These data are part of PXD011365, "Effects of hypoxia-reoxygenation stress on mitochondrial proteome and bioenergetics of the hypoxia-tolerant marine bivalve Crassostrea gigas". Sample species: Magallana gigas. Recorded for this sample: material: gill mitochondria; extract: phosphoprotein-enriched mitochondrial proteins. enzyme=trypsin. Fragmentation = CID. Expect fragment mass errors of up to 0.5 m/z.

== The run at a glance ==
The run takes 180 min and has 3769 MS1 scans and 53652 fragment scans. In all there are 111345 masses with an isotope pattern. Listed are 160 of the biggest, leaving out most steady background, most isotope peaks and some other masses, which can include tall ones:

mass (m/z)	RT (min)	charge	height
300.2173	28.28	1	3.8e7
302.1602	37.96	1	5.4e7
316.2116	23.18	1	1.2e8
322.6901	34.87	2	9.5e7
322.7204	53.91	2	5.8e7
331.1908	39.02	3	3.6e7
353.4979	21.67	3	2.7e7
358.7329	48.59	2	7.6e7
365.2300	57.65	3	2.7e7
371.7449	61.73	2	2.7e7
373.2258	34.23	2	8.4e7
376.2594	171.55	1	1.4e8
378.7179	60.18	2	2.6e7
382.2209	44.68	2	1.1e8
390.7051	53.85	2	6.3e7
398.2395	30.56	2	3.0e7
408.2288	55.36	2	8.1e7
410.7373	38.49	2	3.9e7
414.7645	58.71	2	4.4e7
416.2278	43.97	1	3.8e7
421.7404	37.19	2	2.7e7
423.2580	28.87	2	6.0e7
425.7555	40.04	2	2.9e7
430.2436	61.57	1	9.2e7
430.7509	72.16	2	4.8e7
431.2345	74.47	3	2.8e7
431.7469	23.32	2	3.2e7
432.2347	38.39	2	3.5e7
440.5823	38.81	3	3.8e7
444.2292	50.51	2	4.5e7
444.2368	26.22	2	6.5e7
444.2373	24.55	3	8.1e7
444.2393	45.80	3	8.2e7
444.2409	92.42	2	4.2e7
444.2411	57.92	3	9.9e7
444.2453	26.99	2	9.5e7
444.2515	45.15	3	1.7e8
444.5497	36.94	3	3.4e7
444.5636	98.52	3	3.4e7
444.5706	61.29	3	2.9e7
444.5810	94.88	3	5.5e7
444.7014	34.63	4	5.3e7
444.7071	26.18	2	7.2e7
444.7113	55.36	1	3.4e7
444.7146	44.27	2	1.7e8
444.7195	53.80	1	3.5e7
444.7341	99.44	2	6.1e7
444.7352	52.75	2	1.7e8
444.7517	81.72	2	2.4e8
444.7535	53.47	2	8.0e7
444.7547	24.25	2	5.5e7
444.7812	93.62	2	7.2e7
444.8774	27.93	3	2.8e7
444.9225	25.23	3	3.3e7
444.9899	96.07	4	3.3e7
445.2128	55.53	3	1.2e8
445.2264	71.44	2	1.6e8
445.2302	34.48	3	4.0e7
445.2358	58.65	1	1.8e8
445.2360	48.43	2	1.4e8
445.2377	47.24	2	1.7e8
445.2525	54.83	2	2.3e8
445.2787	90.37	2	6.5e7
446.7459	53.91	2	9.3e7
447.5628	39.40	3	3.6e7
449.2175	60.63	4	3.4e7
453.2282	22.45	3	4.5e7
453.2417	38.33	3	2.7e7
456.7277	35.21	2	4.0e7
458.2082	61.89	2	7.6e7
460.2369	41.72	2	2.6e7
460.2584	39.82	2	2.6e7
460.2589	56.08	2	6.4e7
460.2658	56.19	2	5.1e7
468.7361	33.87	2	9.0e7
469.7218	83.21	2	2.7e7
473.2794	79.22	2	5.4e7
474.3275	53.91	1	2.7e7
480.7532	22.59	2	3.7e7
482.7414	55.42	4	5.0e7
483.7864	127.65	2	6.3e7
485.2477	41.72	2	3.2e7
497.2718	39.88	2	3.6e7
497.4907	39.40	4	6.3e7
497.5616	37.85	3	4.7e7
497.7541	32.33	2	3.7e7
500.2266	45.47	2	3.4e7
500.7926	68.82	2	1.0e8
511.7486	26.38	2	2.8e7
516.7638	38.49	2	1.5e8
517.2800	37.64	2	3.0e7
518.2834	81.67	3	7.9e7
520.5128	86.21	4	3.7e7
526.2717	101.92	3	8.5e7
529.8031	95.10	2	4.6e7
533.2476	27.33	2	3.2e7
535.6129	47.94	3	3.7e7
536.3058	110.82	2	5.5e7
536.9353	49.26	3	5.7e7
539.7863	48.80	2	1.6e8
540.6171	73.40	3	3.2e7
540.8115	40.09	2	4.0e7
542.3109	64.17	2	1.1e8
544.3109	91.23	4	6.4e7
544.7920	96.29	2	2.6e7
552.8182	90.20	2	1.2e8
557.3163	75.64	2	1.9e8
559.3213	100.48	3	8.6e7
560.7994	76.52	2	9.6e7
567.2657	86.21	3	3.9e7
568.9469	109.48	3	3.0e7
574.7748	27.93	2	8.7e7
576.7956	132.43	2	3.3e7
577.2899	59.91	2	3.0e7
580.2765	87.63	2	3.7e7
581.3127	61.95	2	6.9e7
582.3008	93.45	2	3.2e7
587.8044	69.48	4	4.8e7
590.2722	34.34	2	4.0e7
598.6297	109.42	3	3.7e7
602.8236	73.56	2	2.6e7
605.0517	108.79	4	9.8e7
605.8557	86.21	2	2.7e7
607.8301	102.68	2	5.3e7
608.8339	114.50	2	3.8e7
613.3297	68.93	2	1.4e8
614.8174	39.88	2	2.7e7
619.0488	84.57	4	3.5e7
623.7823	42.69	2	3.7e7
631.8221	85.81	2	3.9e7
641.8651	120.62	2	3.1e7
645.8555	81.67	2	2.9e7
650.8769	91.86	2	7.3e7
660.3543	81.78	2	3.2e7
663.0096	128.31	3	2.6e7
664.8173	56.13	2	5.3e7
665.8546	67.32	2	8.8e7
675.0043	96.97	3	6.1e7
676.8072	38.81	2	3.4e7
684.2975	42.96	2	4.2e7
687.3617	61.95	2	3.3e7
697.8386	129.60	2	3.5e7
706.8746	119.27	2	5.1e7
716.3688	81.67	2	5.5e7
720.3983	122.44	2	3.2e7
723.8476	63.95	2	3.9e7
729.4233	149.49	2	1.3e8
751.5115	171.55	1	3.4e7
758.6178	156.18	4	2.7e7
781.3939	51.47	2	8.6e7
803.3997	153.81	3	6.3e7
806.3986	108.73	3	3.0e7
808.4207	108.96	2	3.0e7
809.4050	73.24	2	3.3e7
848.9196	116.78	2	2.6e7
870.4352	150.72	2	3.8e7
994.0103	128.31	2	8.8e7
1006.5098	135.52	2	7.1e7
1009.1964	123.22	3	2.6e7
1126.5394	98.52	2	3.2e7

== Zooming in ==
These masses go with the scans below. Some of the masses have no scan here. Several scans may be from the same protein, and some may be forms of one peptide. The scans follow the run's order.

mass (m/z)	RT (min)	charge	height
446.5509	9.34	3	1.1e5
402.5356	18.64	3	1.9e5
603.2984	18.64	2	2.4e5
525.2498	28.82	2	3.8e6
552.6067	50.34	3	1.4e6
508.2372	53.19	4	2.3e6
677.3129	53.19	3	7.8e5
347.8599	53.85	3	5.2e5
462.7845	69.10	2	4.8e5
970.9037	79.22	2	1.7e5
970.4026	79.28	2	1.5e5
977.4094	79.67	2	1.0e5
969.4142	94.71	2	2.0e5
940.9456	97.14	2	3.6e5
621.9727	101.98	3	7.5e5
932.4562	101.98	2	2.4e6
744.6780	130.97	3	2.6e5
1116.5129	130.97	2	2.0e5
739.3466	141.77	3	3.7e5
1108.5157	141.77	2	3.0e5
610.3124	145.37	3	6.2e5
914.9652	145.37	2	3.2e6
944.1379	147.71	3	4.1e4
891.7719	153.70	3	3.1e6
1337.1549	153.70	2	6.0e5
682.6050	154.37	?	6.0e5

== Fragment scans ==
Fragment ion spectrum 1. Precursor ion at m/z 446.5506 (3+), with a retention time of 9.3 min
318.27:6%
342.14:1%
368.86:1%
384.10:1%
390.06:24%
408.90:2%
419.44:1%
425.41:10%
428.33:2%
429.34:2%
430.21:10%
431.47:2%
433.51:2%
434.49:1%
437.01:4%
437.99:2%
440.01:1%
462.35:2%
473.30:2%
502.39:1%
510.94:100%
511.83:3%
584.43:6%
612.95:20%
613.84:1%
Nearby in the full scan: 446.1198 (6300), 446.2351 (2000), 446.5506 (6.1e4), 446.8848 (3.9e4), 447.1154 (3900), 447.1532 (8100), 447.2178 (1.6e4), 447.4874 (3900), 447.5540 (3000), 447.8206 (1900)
Peak annotations: 473.30 y4, 510.94 y10^2, 584.43 y11^2, 390.06 y11^3, 612.95 y12^2, 318.27 b3
Proposed sequence: IGM[Oxidation]PGNAAHPNSR
Confidence in the match: 0.90
Competing matches: none
Source protein: phosphoenolpyruvate carboxykinase (GTP) (CGI_10014916, K1QEA6, Magallana gigas)

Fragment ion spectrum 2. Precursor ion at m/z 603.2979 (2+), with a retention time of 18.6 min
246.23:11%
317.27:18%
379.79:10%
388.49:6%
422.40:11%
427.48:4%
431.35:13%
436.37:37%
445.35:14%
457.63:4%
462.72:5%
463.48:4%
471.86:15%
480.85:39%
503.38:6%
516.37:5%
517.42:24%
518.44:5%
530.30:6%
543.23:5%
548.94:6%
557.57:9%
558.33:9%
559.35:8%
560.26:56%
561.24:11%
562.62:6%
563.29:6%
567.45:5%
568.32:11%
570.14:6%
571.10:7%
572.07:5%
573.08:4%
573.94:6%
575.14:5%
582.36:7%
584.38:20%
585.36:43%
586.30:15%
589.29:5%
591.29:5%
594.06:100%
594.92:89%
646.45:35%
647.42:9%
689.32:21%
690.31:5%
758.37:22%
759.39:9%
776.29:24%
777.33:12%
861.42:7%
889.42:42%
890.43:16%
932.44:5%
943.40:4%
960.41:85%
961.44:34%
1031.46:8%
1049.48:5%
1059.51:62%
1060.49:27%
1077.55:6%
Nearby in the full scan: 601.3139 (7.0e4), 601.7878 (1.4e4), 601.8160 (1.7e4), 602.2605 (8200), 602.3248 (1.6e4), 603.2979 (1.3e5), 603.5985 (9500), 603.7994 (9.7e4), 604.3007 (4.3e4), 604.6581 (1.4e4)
Peak annotations: 246.23 y2, 517.42 y5, 646.45 y6, 1049.48 y10, 560.26 b5, 689.32 b6, 776.29 b7, 960.41 b9, 480.85 b9^2, 1059.51 b10, 543.23 b5-NH3, 758.37 b7-H2O, 943.40 b9-NH3, 861.42 a8, 932.44 a9, 317.27 y3 or b2, 889.42 y9 or b8, 594.06 p-H2O^2, 518.44 y5 13C, 561.24 b5 13C, 647.42 y6 13C, 690.31 b6 13C, 759.39 b7-H2O 13C, 777.33 b7 13C, 961.44 b9 13C, 1060.49 b10 13C
Proposed sequence: RC[Carbamidomethyl]AGDESIAVK
Confidence in the match: 0.99
Competing matches: none
Source protein: phosphoenolpyruvate carboxykinase (GTP) (CGI_10014916, K1QEA6, Magallana gigas)

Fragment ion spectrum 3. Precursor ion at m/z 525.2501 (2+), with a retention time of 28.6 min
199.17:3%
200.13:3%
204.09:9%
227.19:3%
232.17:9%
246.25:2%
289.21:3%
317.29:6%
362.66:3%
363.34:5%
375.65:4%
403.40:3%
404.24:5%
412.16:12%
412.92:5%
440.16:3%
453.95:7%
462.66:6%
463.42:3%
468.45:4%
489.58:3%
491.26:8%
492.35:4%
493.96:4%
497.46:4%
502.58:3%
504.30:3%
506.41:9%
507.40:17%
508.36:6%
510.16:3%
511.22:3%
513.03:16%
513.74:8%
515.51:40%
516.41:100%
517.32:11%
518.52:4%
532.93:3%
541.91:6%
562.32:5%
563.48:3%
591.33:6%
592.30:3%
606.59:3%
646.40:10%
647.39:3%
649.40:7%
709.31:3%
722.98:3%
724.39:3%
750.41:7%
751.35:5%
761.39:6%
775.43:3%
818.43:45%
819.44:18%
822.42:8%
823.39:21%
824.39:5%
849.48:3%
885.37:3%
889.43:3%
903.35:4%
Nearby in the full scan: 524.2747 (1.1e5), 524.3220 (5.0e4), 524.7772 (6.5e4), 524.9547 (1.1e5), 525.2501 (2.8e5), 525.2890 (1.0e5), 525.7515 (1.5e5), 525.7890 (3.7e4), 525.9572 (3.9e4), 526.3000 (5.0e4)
Against scan 2, this peptide measures about 156.10 Da lighter. Recurring here: that scan's y2, y5 and y6. Shifted by that mass: scan 2's b5 to 404.24 (b4 here), b10 to 903.35 (b9 here).
Peak annotations: 246.25 y2, 317.29 y3, 517.32 y5, 646.40 y6, 761.39 y7, 818.43 y8, 889.43 y9, 232.17 b2, 289.21 b3, 404.24 b4, 903.35 b9, 885.37 b9-H2O, 204.09 a2, 516.41 p-H2O^2, 518.52 y5 13C, 647.39 y6 13C, 819.44 y8 13C
Proposed sequence: C[Carbamidomethyl]AGDESIAVK
Confidence in the match: 0.99
Competing matches: none
Source protein: phosphoenolpyruvate carboxykinase (GTP) (CGI_10014916, K1QEA6, Magallana gigas)

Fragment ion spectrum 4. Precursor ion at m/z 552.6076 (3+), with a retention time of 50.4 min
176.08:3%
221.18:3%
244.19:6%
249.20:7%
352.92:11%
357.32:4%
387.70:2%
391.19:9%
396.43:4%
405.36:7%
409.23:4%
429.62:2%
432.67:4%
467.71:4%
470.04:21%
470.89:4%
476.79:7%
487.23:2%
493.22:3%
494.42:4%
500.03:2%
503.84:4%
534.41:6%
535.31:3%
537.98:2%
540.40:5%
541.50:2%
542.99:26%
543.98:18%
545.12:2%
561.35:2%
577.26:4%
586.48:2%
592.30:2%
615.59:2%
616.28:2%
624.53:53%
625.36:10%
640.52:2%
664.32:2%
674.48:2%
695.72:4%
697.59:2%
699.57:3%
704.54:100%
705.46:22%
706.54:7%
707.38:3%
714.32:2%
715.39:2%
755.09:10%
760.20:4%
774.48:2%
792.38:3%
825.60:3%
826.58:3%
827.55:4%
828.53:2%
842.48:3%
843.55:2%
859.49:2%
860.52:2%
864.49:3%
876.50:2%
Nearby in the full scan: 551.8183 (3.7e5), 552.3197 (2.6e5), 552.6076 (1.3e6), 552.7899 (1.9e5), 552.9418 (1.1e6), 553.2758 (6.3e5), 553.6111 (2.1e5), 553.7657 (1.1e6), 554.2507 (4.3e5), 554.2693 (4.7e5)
Peak annotations: 244.19 y2, 494.42 y4, 704.54 y6, 352.92 y6^2, 864.49 y7, 540.40 y9^2, 624.53 y11^2, 470.04 y12^3, 755.09 y13^2, 249.20 b2, 409.23 b3, 577.26 b5, 664.32 b6, 792.38 b7, 391.19 b3-H2O, 221.18 a2, 705.46 y6 13C
Proposed sequence: FTC[Carbamidomethyl]PASQC[Carbamidomethyl]PIIHPK
Confidence in the match: 0.99
Competing matches: none
Source protein: phosphoenolpyruvate carboxykinase (GTP) (CGI_10014916, K1QEA6, Magallana gigas)

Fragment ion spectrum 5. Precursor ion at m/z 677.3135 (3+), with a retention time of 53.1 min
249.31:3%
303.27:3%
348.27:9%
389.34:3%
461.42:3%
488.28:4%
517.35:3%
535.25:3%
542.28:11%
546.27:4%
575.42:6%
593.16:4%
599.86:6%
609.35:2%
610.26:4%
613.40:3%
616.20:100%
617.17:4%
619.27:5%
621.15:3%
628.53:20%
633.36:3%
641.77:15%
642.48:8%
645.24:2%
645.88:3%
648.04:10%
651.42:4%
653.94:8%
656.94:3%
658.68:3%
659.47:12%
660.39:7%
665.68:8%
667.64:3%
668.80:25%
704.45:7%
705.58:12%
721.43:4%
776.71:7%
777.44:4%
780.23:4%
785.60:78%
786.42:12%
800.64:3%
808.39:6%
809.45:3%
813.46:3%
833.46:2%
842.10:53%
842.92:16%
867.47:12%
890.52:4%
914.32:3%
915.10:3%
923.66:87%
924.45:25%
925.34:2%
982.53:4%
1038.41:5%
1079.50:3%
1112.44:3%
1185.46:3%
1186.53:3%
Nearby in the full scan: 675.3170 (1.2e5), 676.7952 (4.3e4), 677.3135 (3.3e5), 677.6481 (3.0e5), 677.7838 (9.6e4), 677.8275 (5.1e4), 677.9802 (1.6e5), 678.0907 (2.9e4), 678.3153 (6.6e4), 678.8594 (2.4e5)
Peak annotations: 613.40 y5, 813.46 y7, 619.27 y11^2, 648.04 y12^2, 705.58 y13^2, 785.60 y14^2, 842.10 y15^2, 923.66 y16^2, 616.20 y16^3, 348.27 b3, 461.42 b4, 609.35 b11^2
Proposed sequence: ALYIC[Carbamidomethyl]DGSHAEAEEVTHK
Confidence in the match: 0.99
Competing matches: none
Source protein: phosphoenolpyruvate carboxykinase (GTP) (CGI_10014916, K1QEA6, Magallana gigas)

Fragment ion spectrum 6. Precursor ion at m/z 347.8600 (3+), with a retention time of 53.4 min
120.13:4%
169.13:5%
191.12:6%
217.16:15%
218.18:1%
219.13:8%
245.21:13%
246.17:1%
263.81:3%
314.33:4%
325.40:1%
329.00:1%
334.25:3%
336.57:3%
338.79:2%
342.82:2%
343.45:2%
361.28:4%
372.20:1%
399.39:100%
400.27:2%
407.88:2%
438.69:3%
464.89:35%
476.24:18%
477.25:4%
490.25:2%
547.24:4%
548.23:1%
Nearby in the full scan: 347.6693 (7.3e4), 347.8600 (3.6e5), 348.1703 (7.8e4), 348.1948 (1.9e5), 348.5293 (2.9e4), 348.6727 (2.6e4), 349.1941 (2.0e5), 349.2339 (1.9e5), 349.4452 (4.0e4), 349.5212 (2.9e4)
Peak annotations: 490.25 y4, 314.33 y5^2, 342.82 y6^2, 399.39 y7^2, 464.89 y8^2, 245.21 b2, 217.16 a2, 120.13 F immonium
Proposed sequence: IMIGHFPAR
Confidence in the match: 0.99
Competing matches: none
Source protein: phosphoenolpyruvate carboxykinase (GTP) (CGI_10014916, K1QEA6, Magallana gigas)

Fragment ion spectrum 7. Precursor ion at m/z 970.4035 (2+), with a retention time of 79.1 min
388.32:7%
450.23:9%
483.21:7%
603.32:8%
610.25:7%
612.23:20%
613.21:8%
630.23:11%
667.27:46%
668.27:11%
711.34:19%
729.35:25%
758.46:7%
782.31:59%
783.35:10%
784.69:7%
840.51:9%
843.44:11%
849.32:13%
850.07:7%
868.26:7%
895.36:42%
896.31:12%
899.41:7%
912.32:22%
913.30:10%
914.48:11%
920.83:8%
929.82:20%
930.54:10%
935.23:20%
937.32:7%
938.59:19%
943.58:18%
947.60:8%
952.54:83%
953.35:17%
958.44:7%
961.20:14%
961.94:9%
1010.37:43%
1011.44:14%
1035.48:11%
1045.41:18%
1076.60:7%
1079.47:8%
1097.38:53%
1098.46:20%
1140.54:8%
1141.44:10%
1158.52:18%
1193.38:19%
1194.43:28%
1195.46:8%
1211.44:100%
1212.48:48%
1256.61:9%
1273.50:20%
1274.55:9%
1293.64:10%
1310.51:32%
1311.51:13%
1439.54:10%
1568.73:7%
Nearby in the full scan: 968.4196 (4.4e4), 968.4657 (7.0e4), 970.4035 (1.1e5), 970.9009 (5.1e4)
Peak annotations: 450.23 y4, 610.25 y5, 667.27 y6, 782.31 y7, 895.36 y8, 1010.37 y9, 1097.38 y10, 1211.44 y11, 1310.51 y12, 1439.54 y13, 1568.73 y14, 784.69 y14^2, 849.32 y15^2, 630.23 b5, 729.35 b6, 843.44 b7, 1045.41 b9, 1158.52 b10, 1273.50 b11, 1079.47 y10-H2O, 1194.43 y11-NH3, 840.51 y15-H2O^2, 483.21 b4-H2O, 612.23 b5-H2O, 711.34 b6-H2O, 912.32 b8-H2O, 1140.54 b10-H2O, 1141.44 b10-NH3, 961.20 p-H2O^2, 613.21 b5-H2O 13C, 668.27 y6 13C, 783.35 y7 13C, 896.31 y8 13C, 913.30 b8-H2O 13C, 1011.44 y9 13C, 1098.46 y10 13C, 1195.46 y11-NH3 13C, 1212.48 y11 13C, 1274.55 b11 13C, 1311.51 y12 13C
Proposed sequence: ELEEEVNSDLDGC[Carbamidomethyl]M[Oxidation]AGR
Confidence in the match: 0.99
Competing matches: none
Source protein: phosphoenolpyruvate carboxykinase (GTP) (CGI_10014916, K1QEA6, Magallana gigas)

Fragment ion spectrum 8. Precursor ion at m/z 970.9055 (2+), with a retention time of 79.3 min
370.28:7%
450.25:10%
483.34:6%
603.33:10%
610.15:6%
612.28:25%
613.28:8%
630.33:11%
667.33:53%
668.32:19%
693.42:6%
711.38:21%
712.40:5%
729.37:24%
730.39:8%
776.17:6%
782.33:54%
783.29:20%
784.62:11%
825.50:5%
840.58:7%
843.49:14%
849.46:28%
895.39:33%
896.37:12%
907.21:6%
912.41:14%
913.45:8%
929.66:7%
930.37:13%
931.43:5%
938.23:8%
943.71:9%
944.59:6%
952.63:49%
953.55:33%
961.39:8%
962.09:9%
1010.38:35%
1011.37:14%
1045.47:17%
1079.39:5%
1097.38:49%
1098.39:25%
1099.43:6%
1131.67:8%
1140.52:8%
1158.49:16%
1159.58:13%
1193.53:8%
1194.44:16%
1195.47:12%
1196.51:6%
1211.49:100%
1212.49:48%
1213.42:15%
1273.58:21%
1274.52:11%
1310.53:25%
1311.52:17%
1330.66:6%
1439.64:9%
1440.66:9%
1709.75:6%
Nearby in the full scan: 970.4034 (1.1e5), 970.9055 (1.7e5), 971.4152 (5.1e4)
Peak annotations: 450.25 y4, 610.15 y5, 667.33 y6, 782.33 y7, 895.39 y8, 1010.38 y9, 1097.38 y10, 1211.49 y11, 1310.53 y12, 1439.64 y13, 849.46 y15^2, 630.33 b5, 729.37 b6, 843.49 b7, 930.37 b8, 1045.47 b9, 1158.49 b10, 1273.58 b11, 1330.66 b12, 1079.39 y10-H2O, 1193.53 y11-H2O, 1194.44 y11-NH3, 840.58 y15-H2O^2, 483.34 b4-H2O, 612.28 b5-H2O, 711.38 b6-H2O, 825.50 b7-H2O, 912.41 b8-H2O, 1140.52 b10-H2O, 961.39 p-H2O^2, 668.32 y6 13C, 712.40 b6-H2O 13C, 730.39 b6 13C, 783.29 y7 13C, 896.37 y8 13C, 931.43 b8 13C, 1011.37 y9 13C, 1098.39 y10 13C, 1159.58 b10 13C, 1195.47 y11-NH3 13C, 1212.49 y11 13C, 1274.52 b11 13C, 1311.52 y12 13C, 1440.66 y13 13C
Proposed sequence: ELEEEVNSDLDGC[Carbamidomethyl]M[Oxidation]AGR with an M+1 precursor
Confidence in the match: 0.99
Competing matches: none
Source protein: phosphoenolpyruvate carboxykinase (GTP) (CGI_10014916, K1QEA6, Magallana gigas)

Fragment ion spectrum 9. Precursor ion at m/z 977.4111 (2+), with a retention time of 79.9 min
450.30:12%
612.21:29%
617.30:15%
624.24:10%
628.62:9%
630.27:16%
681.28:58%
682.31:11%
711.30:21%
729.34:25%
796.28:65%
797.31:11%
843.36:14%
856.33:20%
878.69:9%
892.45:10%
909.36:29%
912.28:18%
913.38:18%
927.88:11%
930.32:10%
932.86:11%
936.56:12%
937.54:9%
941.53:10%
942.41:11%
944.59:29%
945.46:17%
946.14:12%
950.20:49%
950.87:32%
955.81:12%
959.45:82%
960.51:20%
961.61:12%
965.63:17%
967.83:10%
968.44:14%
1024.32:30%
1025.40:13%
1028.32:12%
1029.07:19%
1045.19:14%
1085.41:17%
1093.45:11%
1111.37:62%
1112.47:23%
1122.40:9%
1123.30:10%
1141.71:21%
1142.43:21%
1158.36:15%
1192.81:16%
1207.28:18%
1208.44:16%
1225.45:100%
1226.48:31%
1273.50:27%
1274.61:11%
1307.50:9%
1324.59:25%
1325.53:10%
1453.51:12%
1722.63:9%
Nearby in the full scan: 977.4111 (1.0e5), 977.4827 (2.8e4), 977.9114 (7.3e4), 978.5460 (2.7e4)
Relative to scan 7, the neutral mass is about 14.02 Da heavier. The peaks in common include scan 7's b5, b6, b7, b10, b11 and y4. Shifted by that mass: scan 7's y5 to 624.24, y6 to 681.28, y7 to 796.28, y8 to 909.36, y9 to 1024.32.
Peak annotations: 450.30 y4, 624.24 y5, 681.28 y6, 796.28 y7, 909.36 y8, 1024.32 y9, 1111.37 y10, 1225.45 y11, 1324.59 y12, 1453.51 y13, 856.33 y15^2, 630.27 b5, 729.34 b6, 843.36 b7, 930.32 b8, 1158.36 b10, 1273.50 b11, 1722.63 b15, 1093.45 y10-H2O, 1307.50 y12-NH3, 612.21 b5-H2O, 711.30 b6-H2O, 912.28 b8-H2O, 913.38 b8-NH3, 1028.32 b9-NH3, 968.44 p-H2O^2, 682.31 y6 13C, 797.31 y7 13C, 1025.40 y9 13C, 1112.47 y10 13C, 1226.48 y11 13C, 1274.61 b11 13C, 1325.53 y12 13C
Proposed sequence: ELEEEVNSDLDGC[Propionamide]M[Oxidation]AGR
Confidence in the match: 0.90
Competing matches: none
Source protein: phosphoenolpyruvate carboxykinase (GTP) (CGI_10014916, K1QEA6, Magallana gigas)

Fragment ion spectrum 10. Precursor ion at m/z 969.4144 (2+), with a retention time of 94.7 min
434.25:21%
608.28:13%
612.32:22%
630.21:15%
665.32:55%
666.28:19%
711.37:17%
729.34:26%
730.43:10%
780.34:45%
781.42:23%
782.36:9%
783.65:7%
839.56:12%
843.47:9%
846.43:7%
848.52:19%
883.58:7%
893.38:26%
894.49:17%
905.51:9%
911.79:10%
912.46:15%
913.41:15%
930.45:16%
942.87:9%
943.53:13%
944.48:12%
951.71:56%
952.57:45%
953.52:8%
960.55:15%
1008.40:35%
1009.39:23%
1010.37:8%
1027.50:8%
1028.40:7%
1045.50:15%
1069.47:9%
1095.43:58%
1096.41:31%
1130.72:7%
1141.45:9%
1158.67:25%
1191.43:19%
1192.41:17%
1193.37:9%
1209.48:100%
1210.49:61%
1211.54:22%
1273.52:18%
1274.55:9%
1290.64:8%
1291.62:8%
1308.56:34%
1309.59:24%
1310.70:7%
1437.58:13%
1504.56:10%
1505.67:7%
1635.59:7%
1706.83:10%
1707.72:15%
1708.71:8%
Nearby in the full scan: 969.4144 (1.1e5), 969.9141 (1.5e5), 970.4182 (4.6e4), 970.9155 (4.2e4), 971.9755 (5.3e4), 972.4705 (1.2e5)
Compared with scan 9, this peptide measures about 15.99 Da lighter. The peaks in common include scan 9's b5, b6, b7, b8 and b11. Moved by the same mass: that scan's y4 to 434.25, y5 to 608.28, y6 to 665.32, y7 to 780.34, y8 to 893.38.
Peak annotations: 434.25 y4, 608.28 y5, 665.32 y6, 780.34 y7, 893.38 y8, 1008.40 y9, 1095.43 y10, 1209.48 y11, 1308.56 y12, 1437.58 y13, 783.65 y14^2, 848.52 y15^2, 630.21 b5, 729.34 b6, 843.47 b7, 930.45 b8, 1045.50 b9, 1273.52 b11, 1504.56 b13, 1635.59 b14, 1191.43 y11-H2O, 1290.64 y12-H2O, 612.32 b5-H2O, 711.37 b6-H2O, 912.46 b8-H2O, 913.41 b8-NH3, 1027.50 b9-H2O, 1141.45 b10-NH3, 960.55 p-H2O^2, 666.28 y6 13C, 730.43 b6 13C, 781.42 y7 13C, 894.49 y8 13C, 1009.39 y9 13C, 1096.41 y10 13C, 1192.41 y11-H2O 13C, 1210.49 y11 13C, 1274.55 b11 13C, 1309.59 y12 13C, 1505.67 b13 13C
Proposed sequence: ELEEEVNSDLDGC[Propionamide]MAGR
Confidence in the match: 0.90
Competing matches: none
Source protein: phosphoenolpyruvate carboxykinase (GTP) (CGI_10014916, K1QEA6, Magallana gigas)

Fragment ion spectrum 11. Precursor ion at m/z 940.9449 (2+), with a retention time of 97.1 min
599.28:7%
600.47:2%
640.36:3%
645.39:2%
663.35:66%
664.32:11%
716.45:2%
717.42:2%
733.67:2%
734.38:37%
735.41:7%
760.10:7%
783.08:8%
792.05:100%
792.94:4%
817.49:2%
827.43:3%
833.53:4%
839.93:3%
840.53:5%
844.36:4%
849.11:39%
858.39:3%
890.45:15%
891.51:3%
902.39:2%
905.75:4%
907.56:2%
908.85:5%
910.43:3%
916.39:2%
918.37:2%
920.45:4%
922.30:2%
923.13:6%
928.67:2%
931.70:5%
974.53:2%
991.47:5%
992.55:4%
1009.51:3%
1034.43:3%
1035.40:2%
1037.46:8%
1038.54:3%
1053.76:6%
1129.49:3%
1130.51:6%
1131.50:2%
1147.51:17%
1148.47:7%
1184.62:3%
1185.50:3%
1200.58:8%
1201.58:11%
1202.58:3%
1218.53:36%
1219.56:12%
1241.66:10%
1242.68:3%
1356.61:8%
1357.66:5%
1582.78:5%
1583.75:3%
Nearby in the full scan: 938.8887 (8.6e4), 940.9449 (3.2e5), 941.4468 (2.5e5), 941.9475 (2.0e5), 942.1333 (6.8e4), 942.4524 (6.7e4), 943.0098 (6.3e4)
Peak annotations: 663.35 y6, 734.38 y7, 833.53 y8, 890.45 y9, 1037.46 y10, 1184.62 y11, 1241.66 y12, 1356.61 y13, 1582.78 y15, 792.05 y15^2, 849.11 y16^2, 640.36 b6, 844.36 b8, 991.47 b9, 1147.51 b11, 1218.53 b12, 645.39 y6-H2O, 827.43 b8-NH3, 974.53 b9-NH3, 1129.49 b11-H2O, 1130.51 b11-NH3, 1200.58 b12-H2O, 1201.58 b12-NH3, 664.32 y6 13C, 735.41 y7 13C, 891.51 y9 13C, 992.55 b9 13C, 1038.54 y10 13C, 1131.50 b11-NH3 13C, 1148.47 b11 13C, 1185.50 y11 13C, 1202.58 b12-NH3 13C, 1219.56 b12 13C, 1242.68 y12 13C, 1357.66 y13 13C, 1583.75 y15 13C
Proposed sequence: AINPEN[Deamidated]GFFGVAPGTNM[Oxidation]K
Confidence in the match: 0.98
Competing matches: none
Source protein: phosphoenolpyruvate carboxykinase (GTP) (CGI_10014916, K1QEA6, Magallana gigas)

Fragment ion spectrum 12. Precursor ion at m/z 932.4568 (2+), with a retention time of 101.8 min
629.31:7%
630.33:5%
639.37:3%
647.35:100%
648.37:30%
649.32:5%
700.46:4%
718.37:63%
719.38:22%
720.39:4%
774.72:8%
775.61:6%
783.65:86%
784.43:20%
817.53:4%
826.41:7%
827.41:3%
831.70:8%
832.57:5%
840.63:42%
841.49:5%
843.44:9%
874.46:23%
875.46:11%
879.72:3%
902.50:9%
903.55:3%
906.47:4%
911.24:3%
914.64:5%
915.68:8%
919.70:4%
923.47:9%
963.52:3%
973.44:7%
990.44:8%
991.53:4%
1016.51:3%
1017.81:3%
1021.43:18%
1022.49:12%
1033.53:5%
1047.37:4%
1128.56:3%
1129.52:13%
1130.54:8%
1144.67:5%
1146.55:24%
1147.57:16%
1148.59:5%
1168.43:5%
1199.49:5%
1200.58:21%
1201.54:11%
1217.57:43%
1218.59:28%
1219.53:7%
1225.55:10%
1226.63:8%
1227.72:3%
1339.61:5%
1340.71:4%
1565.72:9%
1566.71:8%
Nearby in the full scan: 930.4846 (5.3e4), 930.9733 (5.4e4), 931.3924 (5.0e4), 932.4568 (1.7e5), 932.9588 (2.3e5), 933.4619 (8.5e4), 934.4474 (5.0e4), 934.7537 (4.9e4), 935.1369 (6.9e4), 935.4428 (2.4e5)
Relative to scan 11, the neutral mass is about 16.98 Da lighter. Shifted by that mass, divided by the ion's charge: that scan's y13 to 1339.61, y15 to 1565.72, y15^2 to 783.65, y16^2 to 840.63.
Peak annotations: 647.35 y6, 718.37 y7, 817.53 y8, 874.46 y9, 1021.43 y10, 1225.55 y12, 1339.61 y13, 1565.72 y15, 783.65 y15^2, 840.63 y16^2, 639.37 b6, 843.44 b8, 990.44 b9, 1047.37 b10, 1146.55 b11, 1217.57 b12, 629.31 y6-H2O, 826.41 b8-NH3, 973.44 b9-NH3, 1128.56 b11-H2O, 1129.52 b11-NH3, 1199.49 b12-H2O, 1200.58 b12-NH3, 923.47 p-H2O^2, 648.37 y6 13C, 719.38 y7 13C, 827.41 b8-NH3 13C, 875.46 y9 13C, 991.53 b9 13C, 1022.49 y10 13C, 1130.54 b11-NH3 13C, 1147.57 b11 13C, 1201.54 b12-NH3 13C, 1218.59 b12 13C, 1226.63 y12 13C, 1340.71 y13 13C, 1566.71 y15 13C
Proposed sequence: AINPENGFFGVAPGTNMK
Confidence in the match: 0.99
Competing matches: none
Source protein: phosphoenolpyruvate carboxykinase (GTP) (CGI_10014916, K1QEA6, Magallana gigas)

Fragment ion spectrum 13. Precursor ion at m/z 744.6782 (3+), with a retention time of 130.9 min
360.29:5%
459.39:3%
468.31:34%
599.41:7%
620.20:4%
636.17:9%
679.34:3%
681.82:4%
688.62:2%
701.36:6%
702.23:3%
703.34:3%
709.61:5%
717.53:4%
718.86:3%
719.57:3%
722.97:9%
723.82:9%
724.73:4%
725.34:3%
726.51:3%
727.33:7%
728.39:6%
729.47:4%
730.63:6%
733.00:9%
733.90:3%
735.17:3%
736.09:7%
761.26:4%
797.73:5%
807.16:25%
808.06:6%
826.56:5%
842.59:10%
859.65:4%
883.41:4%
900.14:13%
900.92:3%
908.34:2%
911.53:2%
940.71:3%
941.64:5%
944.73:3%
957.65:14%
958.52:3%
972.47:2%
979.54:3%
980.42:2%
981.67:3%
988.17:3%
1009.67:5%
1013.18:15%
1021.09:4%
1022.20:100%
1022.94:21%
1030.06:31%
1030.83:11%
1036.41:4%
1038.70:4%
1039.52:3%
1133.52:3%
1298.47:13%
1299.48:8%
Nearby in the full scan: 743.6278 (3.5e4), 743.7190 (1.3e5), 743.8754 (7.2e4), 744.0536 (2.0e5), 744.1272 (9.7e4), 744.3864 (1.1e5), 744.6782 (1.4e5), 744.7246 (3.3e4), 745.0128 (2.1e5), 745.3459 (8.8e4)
Peak annotations: 807.16 y13^2, 842.59 y14^2, 900.14 y15^2, 957.65 y16^2, 1022.20 y17^2, 620.20 b5, 1013.18 y17-H2O^2
Proposed sequence: [Acetyl]-M[Oxidation]EDDAPEFMEIHEIVIQK
Confidence in the match: 0.90
Competing matches: none
Source protein: phosphoenolpyruvate carboxykinase (GTP) (CGI_10014916, K1QEA6, Magallana gigas)

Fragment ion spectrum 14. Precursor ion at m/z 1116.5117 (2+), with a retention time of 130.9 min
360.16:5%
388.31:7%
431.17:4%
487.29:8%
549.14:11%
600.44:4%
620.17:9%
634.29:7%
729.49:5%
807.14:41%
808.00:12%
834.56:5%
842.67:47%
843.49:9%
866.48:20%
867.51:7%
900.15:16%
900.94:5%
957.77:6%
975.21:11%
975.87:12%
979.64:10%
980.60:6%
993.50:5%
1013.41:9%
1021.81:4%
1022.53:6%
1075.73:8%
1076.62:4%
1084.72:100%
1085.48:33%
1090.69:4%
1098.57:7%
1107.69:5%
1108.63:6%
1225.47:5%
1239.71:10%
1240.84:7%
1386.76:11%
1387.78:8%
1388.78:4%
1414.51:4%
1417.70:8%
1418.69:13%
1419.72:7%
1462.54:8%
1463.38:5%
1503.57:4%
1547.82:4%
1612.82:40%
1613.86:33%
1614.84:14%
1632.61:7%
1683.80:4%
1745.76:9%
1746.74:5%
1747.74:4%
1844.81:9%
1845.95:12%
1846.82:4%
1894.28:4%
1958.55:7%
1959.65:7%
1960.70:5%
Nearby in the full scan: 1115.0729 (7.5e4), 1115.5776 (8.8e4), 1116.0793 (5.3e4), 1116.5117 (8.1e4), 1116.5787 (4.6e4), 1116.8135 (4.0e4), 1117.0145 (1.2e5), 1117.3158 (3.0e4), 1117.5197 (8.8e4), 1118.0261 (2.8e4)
Same neutral mass as scan 13, at another charge and at about the same time. Shared peaks include scan 13's b5, y13^2, y14^2, y15^2 and y16^2.
Peak annotations: 388.31 y3, 487.29 y4, 600.44 y5, 729.49 y6, 866.48 y7, 979.64 y8, 1108.63 y9, 1239.71 y10, 1386.76 y11, 1612.82 y13, 807.14 y13^2, 1683.80 y14, 842.67 y14^2, 900.15 y15^2, 957.77 y16^2, 549.14 b4, 620.17 b5, 993.50 b8, 1503.57 b12, 1632.61 b13, 1745.76 b14, 1844.81 b15, 1090.69 y9-H2O, 975.21 b8-H2O, 1225.47 a10, 1107.69 p-H2O^2, 867.51 y7 13C, 980.60 y8 13C, 1240.84 y10 13C, 1387.78 y11 13C, 1613.86 y13 13C, 1746.74 b14 13C, 1845.95 b15 13C
Proposed sequence: [Acetyl]-M[Oxidation]EDDAPEFMEIHEIVIQK
Confidence in the match: 0.99
Competing matches: none
Source protein: phosphoenolpyruvate carboxykinase (GTP) (CGI_10014916, K1QEA6, Magallana gigas)

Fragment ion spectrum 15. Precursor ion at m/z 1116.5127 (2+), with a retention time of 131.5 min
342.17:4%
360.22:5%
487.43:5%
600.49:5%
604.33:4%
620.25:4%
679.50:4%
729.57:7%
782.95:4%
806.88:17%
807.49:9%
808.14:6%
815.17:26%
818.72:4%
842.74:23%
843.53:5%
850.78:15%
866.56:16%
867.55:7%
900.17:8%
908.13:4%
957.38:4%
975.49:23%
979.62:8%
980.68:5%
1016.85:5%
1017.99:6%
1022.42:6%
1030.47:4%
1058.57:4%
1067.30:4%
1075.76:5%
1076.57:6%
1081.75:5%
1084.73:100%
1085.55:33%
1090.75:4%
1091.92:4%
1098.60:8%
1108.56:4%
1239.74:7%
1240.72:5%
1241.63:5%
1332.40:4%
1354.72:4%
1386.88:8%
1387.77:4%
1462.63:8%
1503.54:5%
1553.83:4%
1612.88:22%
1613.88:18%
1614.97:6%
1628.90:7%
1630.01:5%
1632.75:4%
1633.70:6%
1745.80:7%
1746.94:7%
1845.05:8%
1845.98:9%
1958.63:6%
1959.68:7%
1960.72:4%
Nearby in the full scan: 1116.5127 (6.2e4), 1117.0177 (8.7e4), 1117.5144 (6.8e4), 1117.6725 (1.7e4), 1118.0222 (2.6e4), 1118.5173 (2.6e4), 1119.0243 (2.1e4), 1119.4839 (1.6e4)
Same neutral mass as scan 13, at another charge. Shared peaks include that scan's b5, y13^2, y14^2 and y15^2.
Peak annotations: 487.43 y4, 600.49 y5, 729.57 y6, 866.56 y7, 979.62 y8, 1239.74 y10, 1386.88 y11, 1612.88 y13, 806.88 y13^2, 842.74 y14^2, 900.17 y15^2, 620.25 b5, 1503.54 b12, 1632.75 b13, 1745.80 b14, 1090.75 y9-H2O, 975.49 b8-H2O, 867.55 y7 13C, 980.68 y8 13C, 1091.92 y9-H2O 13C, 1240.72 y10 13C, 1387.77 y11 13C, 1613.88 y13 13C, 1746.94 b14 13C
Proposed sequence: [Acetyl]-M[Oxidation]EDDAPEFMEIHEIVIQK
Confidence in the match: 0.99
Competing matches: none
Source protein: phosphoenolpyruvate carboxykinase (GTP) (CGI_10014916, K1QEA6, Magallana gigas)

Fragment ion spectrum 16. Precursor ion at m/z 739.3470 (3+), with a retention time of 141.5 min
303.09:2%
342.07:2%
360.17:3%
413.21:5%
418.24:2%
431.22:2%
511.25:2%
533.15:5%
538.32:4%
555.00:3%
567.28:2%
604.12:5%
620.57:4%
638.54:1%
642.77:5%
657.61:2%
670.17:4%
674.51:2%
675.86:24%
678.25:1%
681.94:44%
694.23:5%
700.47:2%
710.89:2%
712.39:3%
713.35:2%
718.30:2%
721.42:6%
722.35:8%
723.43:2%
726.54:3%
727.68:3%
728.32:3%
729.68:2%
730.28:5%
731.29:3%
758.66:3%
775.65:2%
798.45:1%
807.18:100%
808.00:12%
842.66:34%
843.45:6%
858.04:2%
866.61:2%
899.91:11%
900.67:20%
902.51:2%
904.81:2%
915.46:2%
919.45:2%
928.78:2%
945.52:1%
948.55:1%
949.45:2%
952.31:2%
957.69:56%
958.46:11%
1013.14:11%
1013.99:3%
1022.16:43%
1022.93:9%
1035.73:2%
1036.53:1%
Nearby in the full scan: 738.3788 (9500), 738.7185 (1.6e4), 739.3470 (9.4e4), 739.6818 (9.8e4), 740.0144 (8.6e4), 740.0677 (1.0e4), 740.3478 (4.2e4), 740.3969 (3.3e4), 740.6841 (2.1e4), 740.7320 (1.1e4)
Against scan 14, the neutral mass is about 15.99 Da lighter. Recurring here: scan 14's y7, y13^2, y14^2, y15^2 and y16^2. Shifted by that mass: scan 14's b4 to 533.15, b5 to 604.12.
Peak annotations: 866.61 y7, 620.57 y10^2, 758.66 y12^2, 807.18 y13^2, 842.66 y14^2, 899.91 y15^2, 957.69 y16^2, 1022.16 y17^2, 681.94 y17^3, 303.09 b2, 533.15 b4, 604.12 b5, 675.86 b11^2, 1035.73 b17^2, 712.39 y6-NH3, 1013.14 y17-H2O^2
Proposed sequence: [Acetyl]-MEDDAPEFMEIHEIVIQK
Confidence in the match: 0.99
Competing matches: none
Source protein: phosphoenolpyruvate carboxykinase (GTP) (CGI_10014916, K1QEA6, Magallana gigas)

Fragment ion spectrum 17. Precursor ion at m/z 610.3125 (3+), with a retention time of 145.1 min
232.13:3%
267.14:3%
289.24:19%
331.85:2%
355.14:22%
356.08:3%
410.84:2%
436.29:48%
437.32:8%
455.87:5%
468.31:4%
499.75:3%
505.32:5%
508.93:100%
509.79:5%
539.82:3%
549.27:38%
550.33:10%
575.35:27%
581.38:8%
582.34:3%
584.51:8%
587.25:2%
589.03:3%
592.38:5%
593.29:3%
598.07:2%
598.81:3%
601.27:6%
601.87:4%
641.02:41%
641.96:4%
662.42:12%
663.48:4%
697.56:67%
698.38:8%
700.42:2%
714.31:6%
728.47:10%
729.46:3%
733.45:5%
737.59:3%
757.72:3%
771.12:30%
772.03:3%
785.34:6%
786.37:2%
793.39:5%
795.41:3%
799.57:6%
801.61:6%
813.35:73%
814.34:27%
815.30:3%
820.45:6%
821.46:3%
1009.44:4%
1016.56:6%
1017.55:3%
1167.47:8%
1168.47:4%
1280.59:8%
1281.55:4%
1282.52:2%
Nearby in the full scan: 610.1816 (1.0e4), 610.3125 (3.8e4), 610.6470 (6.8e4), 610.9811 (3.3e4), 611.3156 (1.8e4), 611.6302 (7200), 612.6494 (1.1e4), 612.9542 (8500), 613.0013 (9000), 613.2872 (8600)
Peak annotations: 232.13 y2, 289.24 y3, 436.29 y4, 549.27 y5, 662.42 y6, 733.45 y7, 820.45 y8, 410.84 y8^2, 1016.56 y10, 508.93 y10^2, 714.31 b6, 813.35 b7, 455.87 b8^2, 1009.44 b9, 505.32 b9^2, 1167.47 b11, 1280.59 b12, 641.02 b12^2, 697.56 b13^2, 771.12 b14^2, 799.57 b15^2, 575.35 b11-H2O^2, 785.34 a7, 437.32 y4 13C, 550.33 y5 13C, 663.48 y6 13C, 814.34 b7 13C, 821.46 y8 13C, 1017.55 y10 13C, 1168.47 b11 13C, 1281.55 b12 13C
Proposed sequence: WEDPEGVPVSALIFGGR
Confidence in the match: 0.99
Competing matches: none
Source protein: phosphoenolpyruvate carboxykinase (GTP) (CGI_10014916, K1QEA6, Magallana gigas)

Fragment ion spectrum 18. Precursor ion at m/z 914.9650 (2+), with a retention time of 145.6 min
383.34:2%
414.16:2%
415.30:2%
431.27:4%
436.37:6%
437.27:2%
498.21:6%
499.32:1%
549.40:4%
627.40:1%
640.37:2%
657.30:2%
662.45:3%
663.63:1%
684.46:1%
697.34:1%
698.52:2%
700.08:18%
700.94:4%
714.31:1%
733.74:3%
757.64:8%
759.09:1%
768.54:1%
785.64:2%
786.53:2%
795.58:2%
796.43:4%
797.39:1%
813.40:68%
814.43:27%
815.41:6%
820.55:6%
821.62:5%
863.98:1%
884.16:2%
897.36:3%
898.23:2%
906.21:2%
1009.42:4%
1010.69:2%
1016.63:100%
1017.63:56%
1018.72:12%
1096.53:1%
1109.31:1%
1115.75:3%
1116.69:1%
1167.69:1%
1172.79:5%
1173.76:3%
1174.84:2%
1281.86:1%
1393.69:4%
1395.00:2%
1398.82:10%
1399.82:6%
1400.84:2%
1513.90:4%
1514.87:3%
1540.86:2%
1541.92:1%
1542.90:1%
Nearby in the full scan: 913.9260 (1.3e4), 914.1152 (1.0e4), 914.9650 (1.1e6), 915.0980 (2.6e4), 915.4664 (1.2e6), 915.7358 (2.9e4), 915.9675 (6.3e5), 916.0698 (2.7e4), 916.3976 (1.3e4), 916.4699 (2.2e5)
The same neutral mass as scan 17, in a different charge state and at about the same time. Shared peaks include scan 17's b7, b9, y4, y5, y6, y8 and y10.
Peak annotations: 436.37 y4, 549.40 y5, 662.45 y6, 820.55 y8, 1016.63 y10, 1115.75 y11, 1172.79 y12, 1398.82 y14, 700.08 y14^2, 1513.90 y15, 757.64 y15^2, 431.27 b3, 813.40 b7, 1009.42 b9, 1096.53 b10, 1393.69 b13, 1540.86 b14, 414.16 b3-NH3, 796.43 b7-NH3, 437.27 y4 13C, 663.63 y6 13C, 797.39 b7-NH3 13C, 814.43 b7 13C, 1017.63 y10 13C, 1116.69 y11 13C, 1173.76 y12 13C, 1399.82 y14 13C, 1514.87 y15 13C, 1541.92 b14 13C
Proposed sequence: WEDPEGVPVSALIFGGR
Confidence in the match: 0.99
Competing matches: none
Source protein: phosphoenolpyruvate carboxykinase (GTP) (CGI_10014916, K1QEA6, Magallana gigas)

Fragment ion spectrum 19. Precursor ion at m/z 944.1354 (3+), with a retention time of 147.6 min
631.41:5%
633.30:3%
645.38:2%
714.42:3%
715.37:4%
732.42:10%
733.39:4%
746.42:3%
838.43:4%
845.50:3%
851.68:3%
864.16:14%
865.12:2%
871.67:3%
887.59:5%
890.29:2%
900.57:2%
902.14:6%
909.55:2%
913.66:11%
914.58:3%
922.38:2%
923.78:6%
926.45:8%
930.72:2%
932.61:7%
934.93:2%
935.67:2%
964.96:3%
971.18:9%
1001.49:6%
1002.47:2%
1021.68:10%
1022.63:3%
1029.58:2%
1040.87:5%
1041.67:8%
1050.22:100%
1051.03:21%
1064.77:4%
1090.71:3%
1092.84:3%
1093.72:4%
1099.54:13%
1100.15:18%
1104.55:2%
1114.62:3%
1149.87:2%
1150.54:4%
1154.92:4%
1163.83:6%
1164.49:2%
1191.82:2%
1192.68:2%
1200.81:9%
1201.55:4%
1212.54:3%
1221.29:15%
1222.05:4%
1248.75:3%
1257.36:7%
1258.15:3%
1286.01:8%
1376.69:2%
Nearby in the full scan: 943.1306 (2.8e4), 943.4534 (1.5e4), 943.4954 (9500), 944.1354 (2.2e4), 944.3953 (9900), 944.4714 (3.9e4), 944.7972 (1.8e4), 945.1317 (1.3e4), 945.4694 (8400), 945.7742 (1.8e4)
Peak annotations: 631.41 y5, 746.42 y6, 864.16 y14^2, 913.66 y15^2, 971.18 y16^2, 1021.68 y17^2, 1050.22 y18^2, 1099.54 y19^2, 1221.29 y21^2, 633.30 b5, 732.42 b6, 890.29 b8, 1104.55 b10, 1201.55 b11, 733.39 b6 13C
Proposed sequence: FLEDQVGTDVPQVIWDELN[Deamidated]AQEKR
Confidence in the match: 0.80
Competing matches: FLEDQVGTDVPQVIWDELNAQ[Deamidated]EKR (0.10)
Source protein: phosphoenolpyruvate carboxykinase (GTP) (CGI_10014916, K1QEA6, Magallana gigas)

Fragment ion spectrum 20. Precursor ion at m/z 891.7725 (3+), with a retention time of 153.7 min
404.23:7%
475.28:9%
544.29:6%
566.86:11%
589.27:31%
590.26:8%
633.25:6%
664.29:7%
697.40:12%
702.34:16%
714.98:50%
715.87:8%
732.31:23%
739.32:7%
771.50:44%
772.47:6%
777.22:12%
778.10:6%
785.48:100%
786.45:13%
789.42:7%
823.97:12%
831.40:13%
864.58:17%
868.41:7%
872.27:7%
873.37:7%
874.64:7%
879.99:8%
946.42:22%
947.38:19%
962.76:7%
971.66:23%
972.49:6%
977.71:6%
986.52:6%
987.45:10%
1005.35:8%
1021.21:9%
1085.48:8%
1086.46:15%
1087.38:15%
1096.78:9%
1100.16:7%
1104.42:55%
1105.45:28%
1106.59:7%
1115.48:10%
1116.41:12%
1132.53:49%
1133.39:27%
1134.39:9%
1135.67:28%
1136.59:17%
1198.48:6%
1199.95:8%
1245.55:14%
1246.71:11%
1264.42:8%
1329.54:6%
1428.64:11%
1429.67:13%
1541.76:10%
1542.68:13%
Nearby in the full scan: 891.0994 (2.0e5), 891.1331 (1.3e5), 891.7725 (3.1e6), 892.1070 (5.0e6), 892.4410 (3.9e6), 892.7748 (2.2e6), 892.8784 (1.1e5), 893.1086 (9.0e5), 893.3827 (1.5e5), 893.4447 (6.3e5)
Peak annotations: 404.23 y3, 475.28 y4, 589.27 y5, 702.34 y6, 831.40 y7, 946.42 y8, 1132.53 y9, 566.86 y9^2, 1245.55 y10, 785.48 y13^2, 971.66 y17^2, 1021.21 y18^2, 1085.48 y19^2, 633.25 b5, 732.31 b6, 789.42 b7, 1005.35 b9, 1104.42 b10, 1329.54 b12, 1428.64 b13, 714.98 b13^2, 1541.76 b14, 771.50 b14^2, 864.58 b15^2, 986.52 b17^2, 1100.16 b19^2, 1135.67 b20^2, 1199.95 b21^2, 1264.42 b22^2, 1115.48 y9-NH3, 987.45 b9-H2O, 1086.46 b10-H2O, 590.26 y5 13C, 1105.45 b10 13C, 1133.39 y9 13C, 1246.71 y10 13C
Proposed sequence: FLEDQVGTDVPQVIWDELNAQEK
Confidence in the match: 0.99
Competing matches: none
Source protein: phosphoenolpyruvate carboxykinase (GTP) (CGI_10014916, K1QEA6, Magallana gigas)

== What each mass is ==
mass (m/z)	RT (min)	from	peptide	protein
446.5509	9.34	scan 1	IGM[Oxidation]PGNAAHPNSR	phosphoenolpyruvate carboxykinase (GTP) (K1QEA6)
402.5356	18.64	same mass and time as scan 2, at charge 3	RC[Carbamidomethyl]AGDESIAVK	phosphoenolpyruvate carboxykinase (GTP) (K1QEA6)
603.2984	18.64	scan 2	RC[Carbamidomethyl]AGDESIAVK	phosphoenolpyruvate carboxykinase (GTP) (K1QEA6)
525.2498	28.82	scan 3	C[Carbamidomethyl]AGDESIAVK	phosphoenolpyruvate carboxykinase (GTP) (K1QEA6)
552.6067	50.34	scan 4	FTC[Carbamidomethyl]PASQC[Carbamidomethyl]PIIHPK	phosphoenolpyruvate carboxykinase (GTP) (K1QEA6)
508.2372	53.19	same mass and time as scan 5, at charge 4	ALYIC[Carbamidomethyl]DGSHAEAEEVTHK	phosphoenolpyruvate carboxykinase (GTP) (K1QEA6)
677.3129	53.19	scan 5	ALYIC[Carbamidomethyl]DGSHAEAEEVTHK	phosphoenolpyruvate carboxykinase (GTP) (K1QEA6)
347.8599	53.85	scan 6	IMIGHFPAR	phosphoenolpyruvate carboxykinase (GTP) (K1QEA6)
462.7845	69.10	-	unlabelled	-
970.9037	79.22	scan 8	ELEEEVNSDLDGC[Carbamidomethyl]M[Oxidation]AGR with an M+1 precursor	phosphoenolpyruvate carboxykinase (GTP) (K1QEA6)
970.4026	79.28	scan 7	ELEEEVNSDLDGC[Carbamidomethyl]M[Oxidation]AGR	phosphoenolpyruvate carboxykinase (GTP) (K1QEA6)
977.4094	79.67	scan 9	ELEEEVNSDLDGC[Propionamide]M[Oxidation]AGR	phosphoenolpyruvate carboxykinase (GTP) (K1QEA6)
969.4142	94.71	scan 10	ELEEEVNSDLDGC[Propionamide]MAGR	phosphoenolpyruvate carboxykinase (GTP) (K1QEA6)
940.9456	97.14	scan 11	AINPEN[Deamidated]GFFGVAPGTNM[Oxidation]K	phosphoenolpyruvate carboxykinase (GTP) (K1QEA6)
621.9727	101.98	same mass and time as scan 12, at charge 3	AINPENGFFGVAPGTNMK	phosphoenolpyruvate carboxykinase (GTP) (K1QEA6)
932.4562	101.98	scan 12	AINPENGFFGVAPGTNMK	phosphoenolpyruvate carboxykinase (GTP) (K1QEA6)
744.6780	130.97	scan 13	[Acetyl]-M[Oxidation]EDDAPEFMEIHEIVIQK	phosphoenolpyruvate carboxykinase (GTP) (K1QEA6)
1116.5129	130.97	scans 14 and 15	[Acetyl]-M[Oxidation]EDDAPEFMEIHEIVIQK	phosphoenolpyruvate carboxykinase (GTP) (K1QEA6)
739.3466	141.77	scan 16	[Acetyl]-MEDDAPEFMEIHEIVIQK	phosphoenolpyruvate carboxykinase (GTP) (K1QEA6)
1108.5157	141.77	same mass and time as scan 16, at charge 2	[Acetyl]-MEDDAPEFMEIHEIVIQK	phosphoenolpyruvate carboxykinase (GTP) (K1QEA6)
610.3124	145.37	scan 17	WEDPEGVPVSALIFGGR	phosphoenolpyruvate carboxykinase (GTP) (K1QEA6)
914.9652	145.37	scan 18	WEDPEGVPVSALIFGGR	phosphoenolpyruvate carboxykinase (GTP) (K1QEA6)
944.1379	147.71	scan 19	FLEDQVGTDVPQVIWDELN[Deamidated]AQEKR (site uncertain)	phosphoenolpyruvate carboxykinase (GTP) (K1QEA6)
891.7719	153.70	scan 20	FLEDQVGTDVPQVIWDELNAQEK	phosphoenolpyruvate carboxykinase (GTP) (K1QEA6)
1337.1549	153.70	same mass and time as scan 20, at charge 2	FLEDQVGTDVPQVIWDELNAQEK	phosphoenolpyruvate carboxykinase (GTP) (K1QEA6)
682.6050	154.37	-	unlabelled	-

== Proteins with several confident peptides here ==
- Scans 1, 2, 3, 4, 5, 6, 7, 8, 9, 10, 11, 12, 13, 14, 15, 16, 17, 18, 19 and 20: 12 peptides of phosphoenolpyruvate carboxykinase (GTP) (CGI_10014916, K1QEA6, Magallana gigas). These scans cover residues 1-18, 51-68, 131-147, 227-235, 336-353, 404-447, 553-563 and 606-629 of its 634 residues.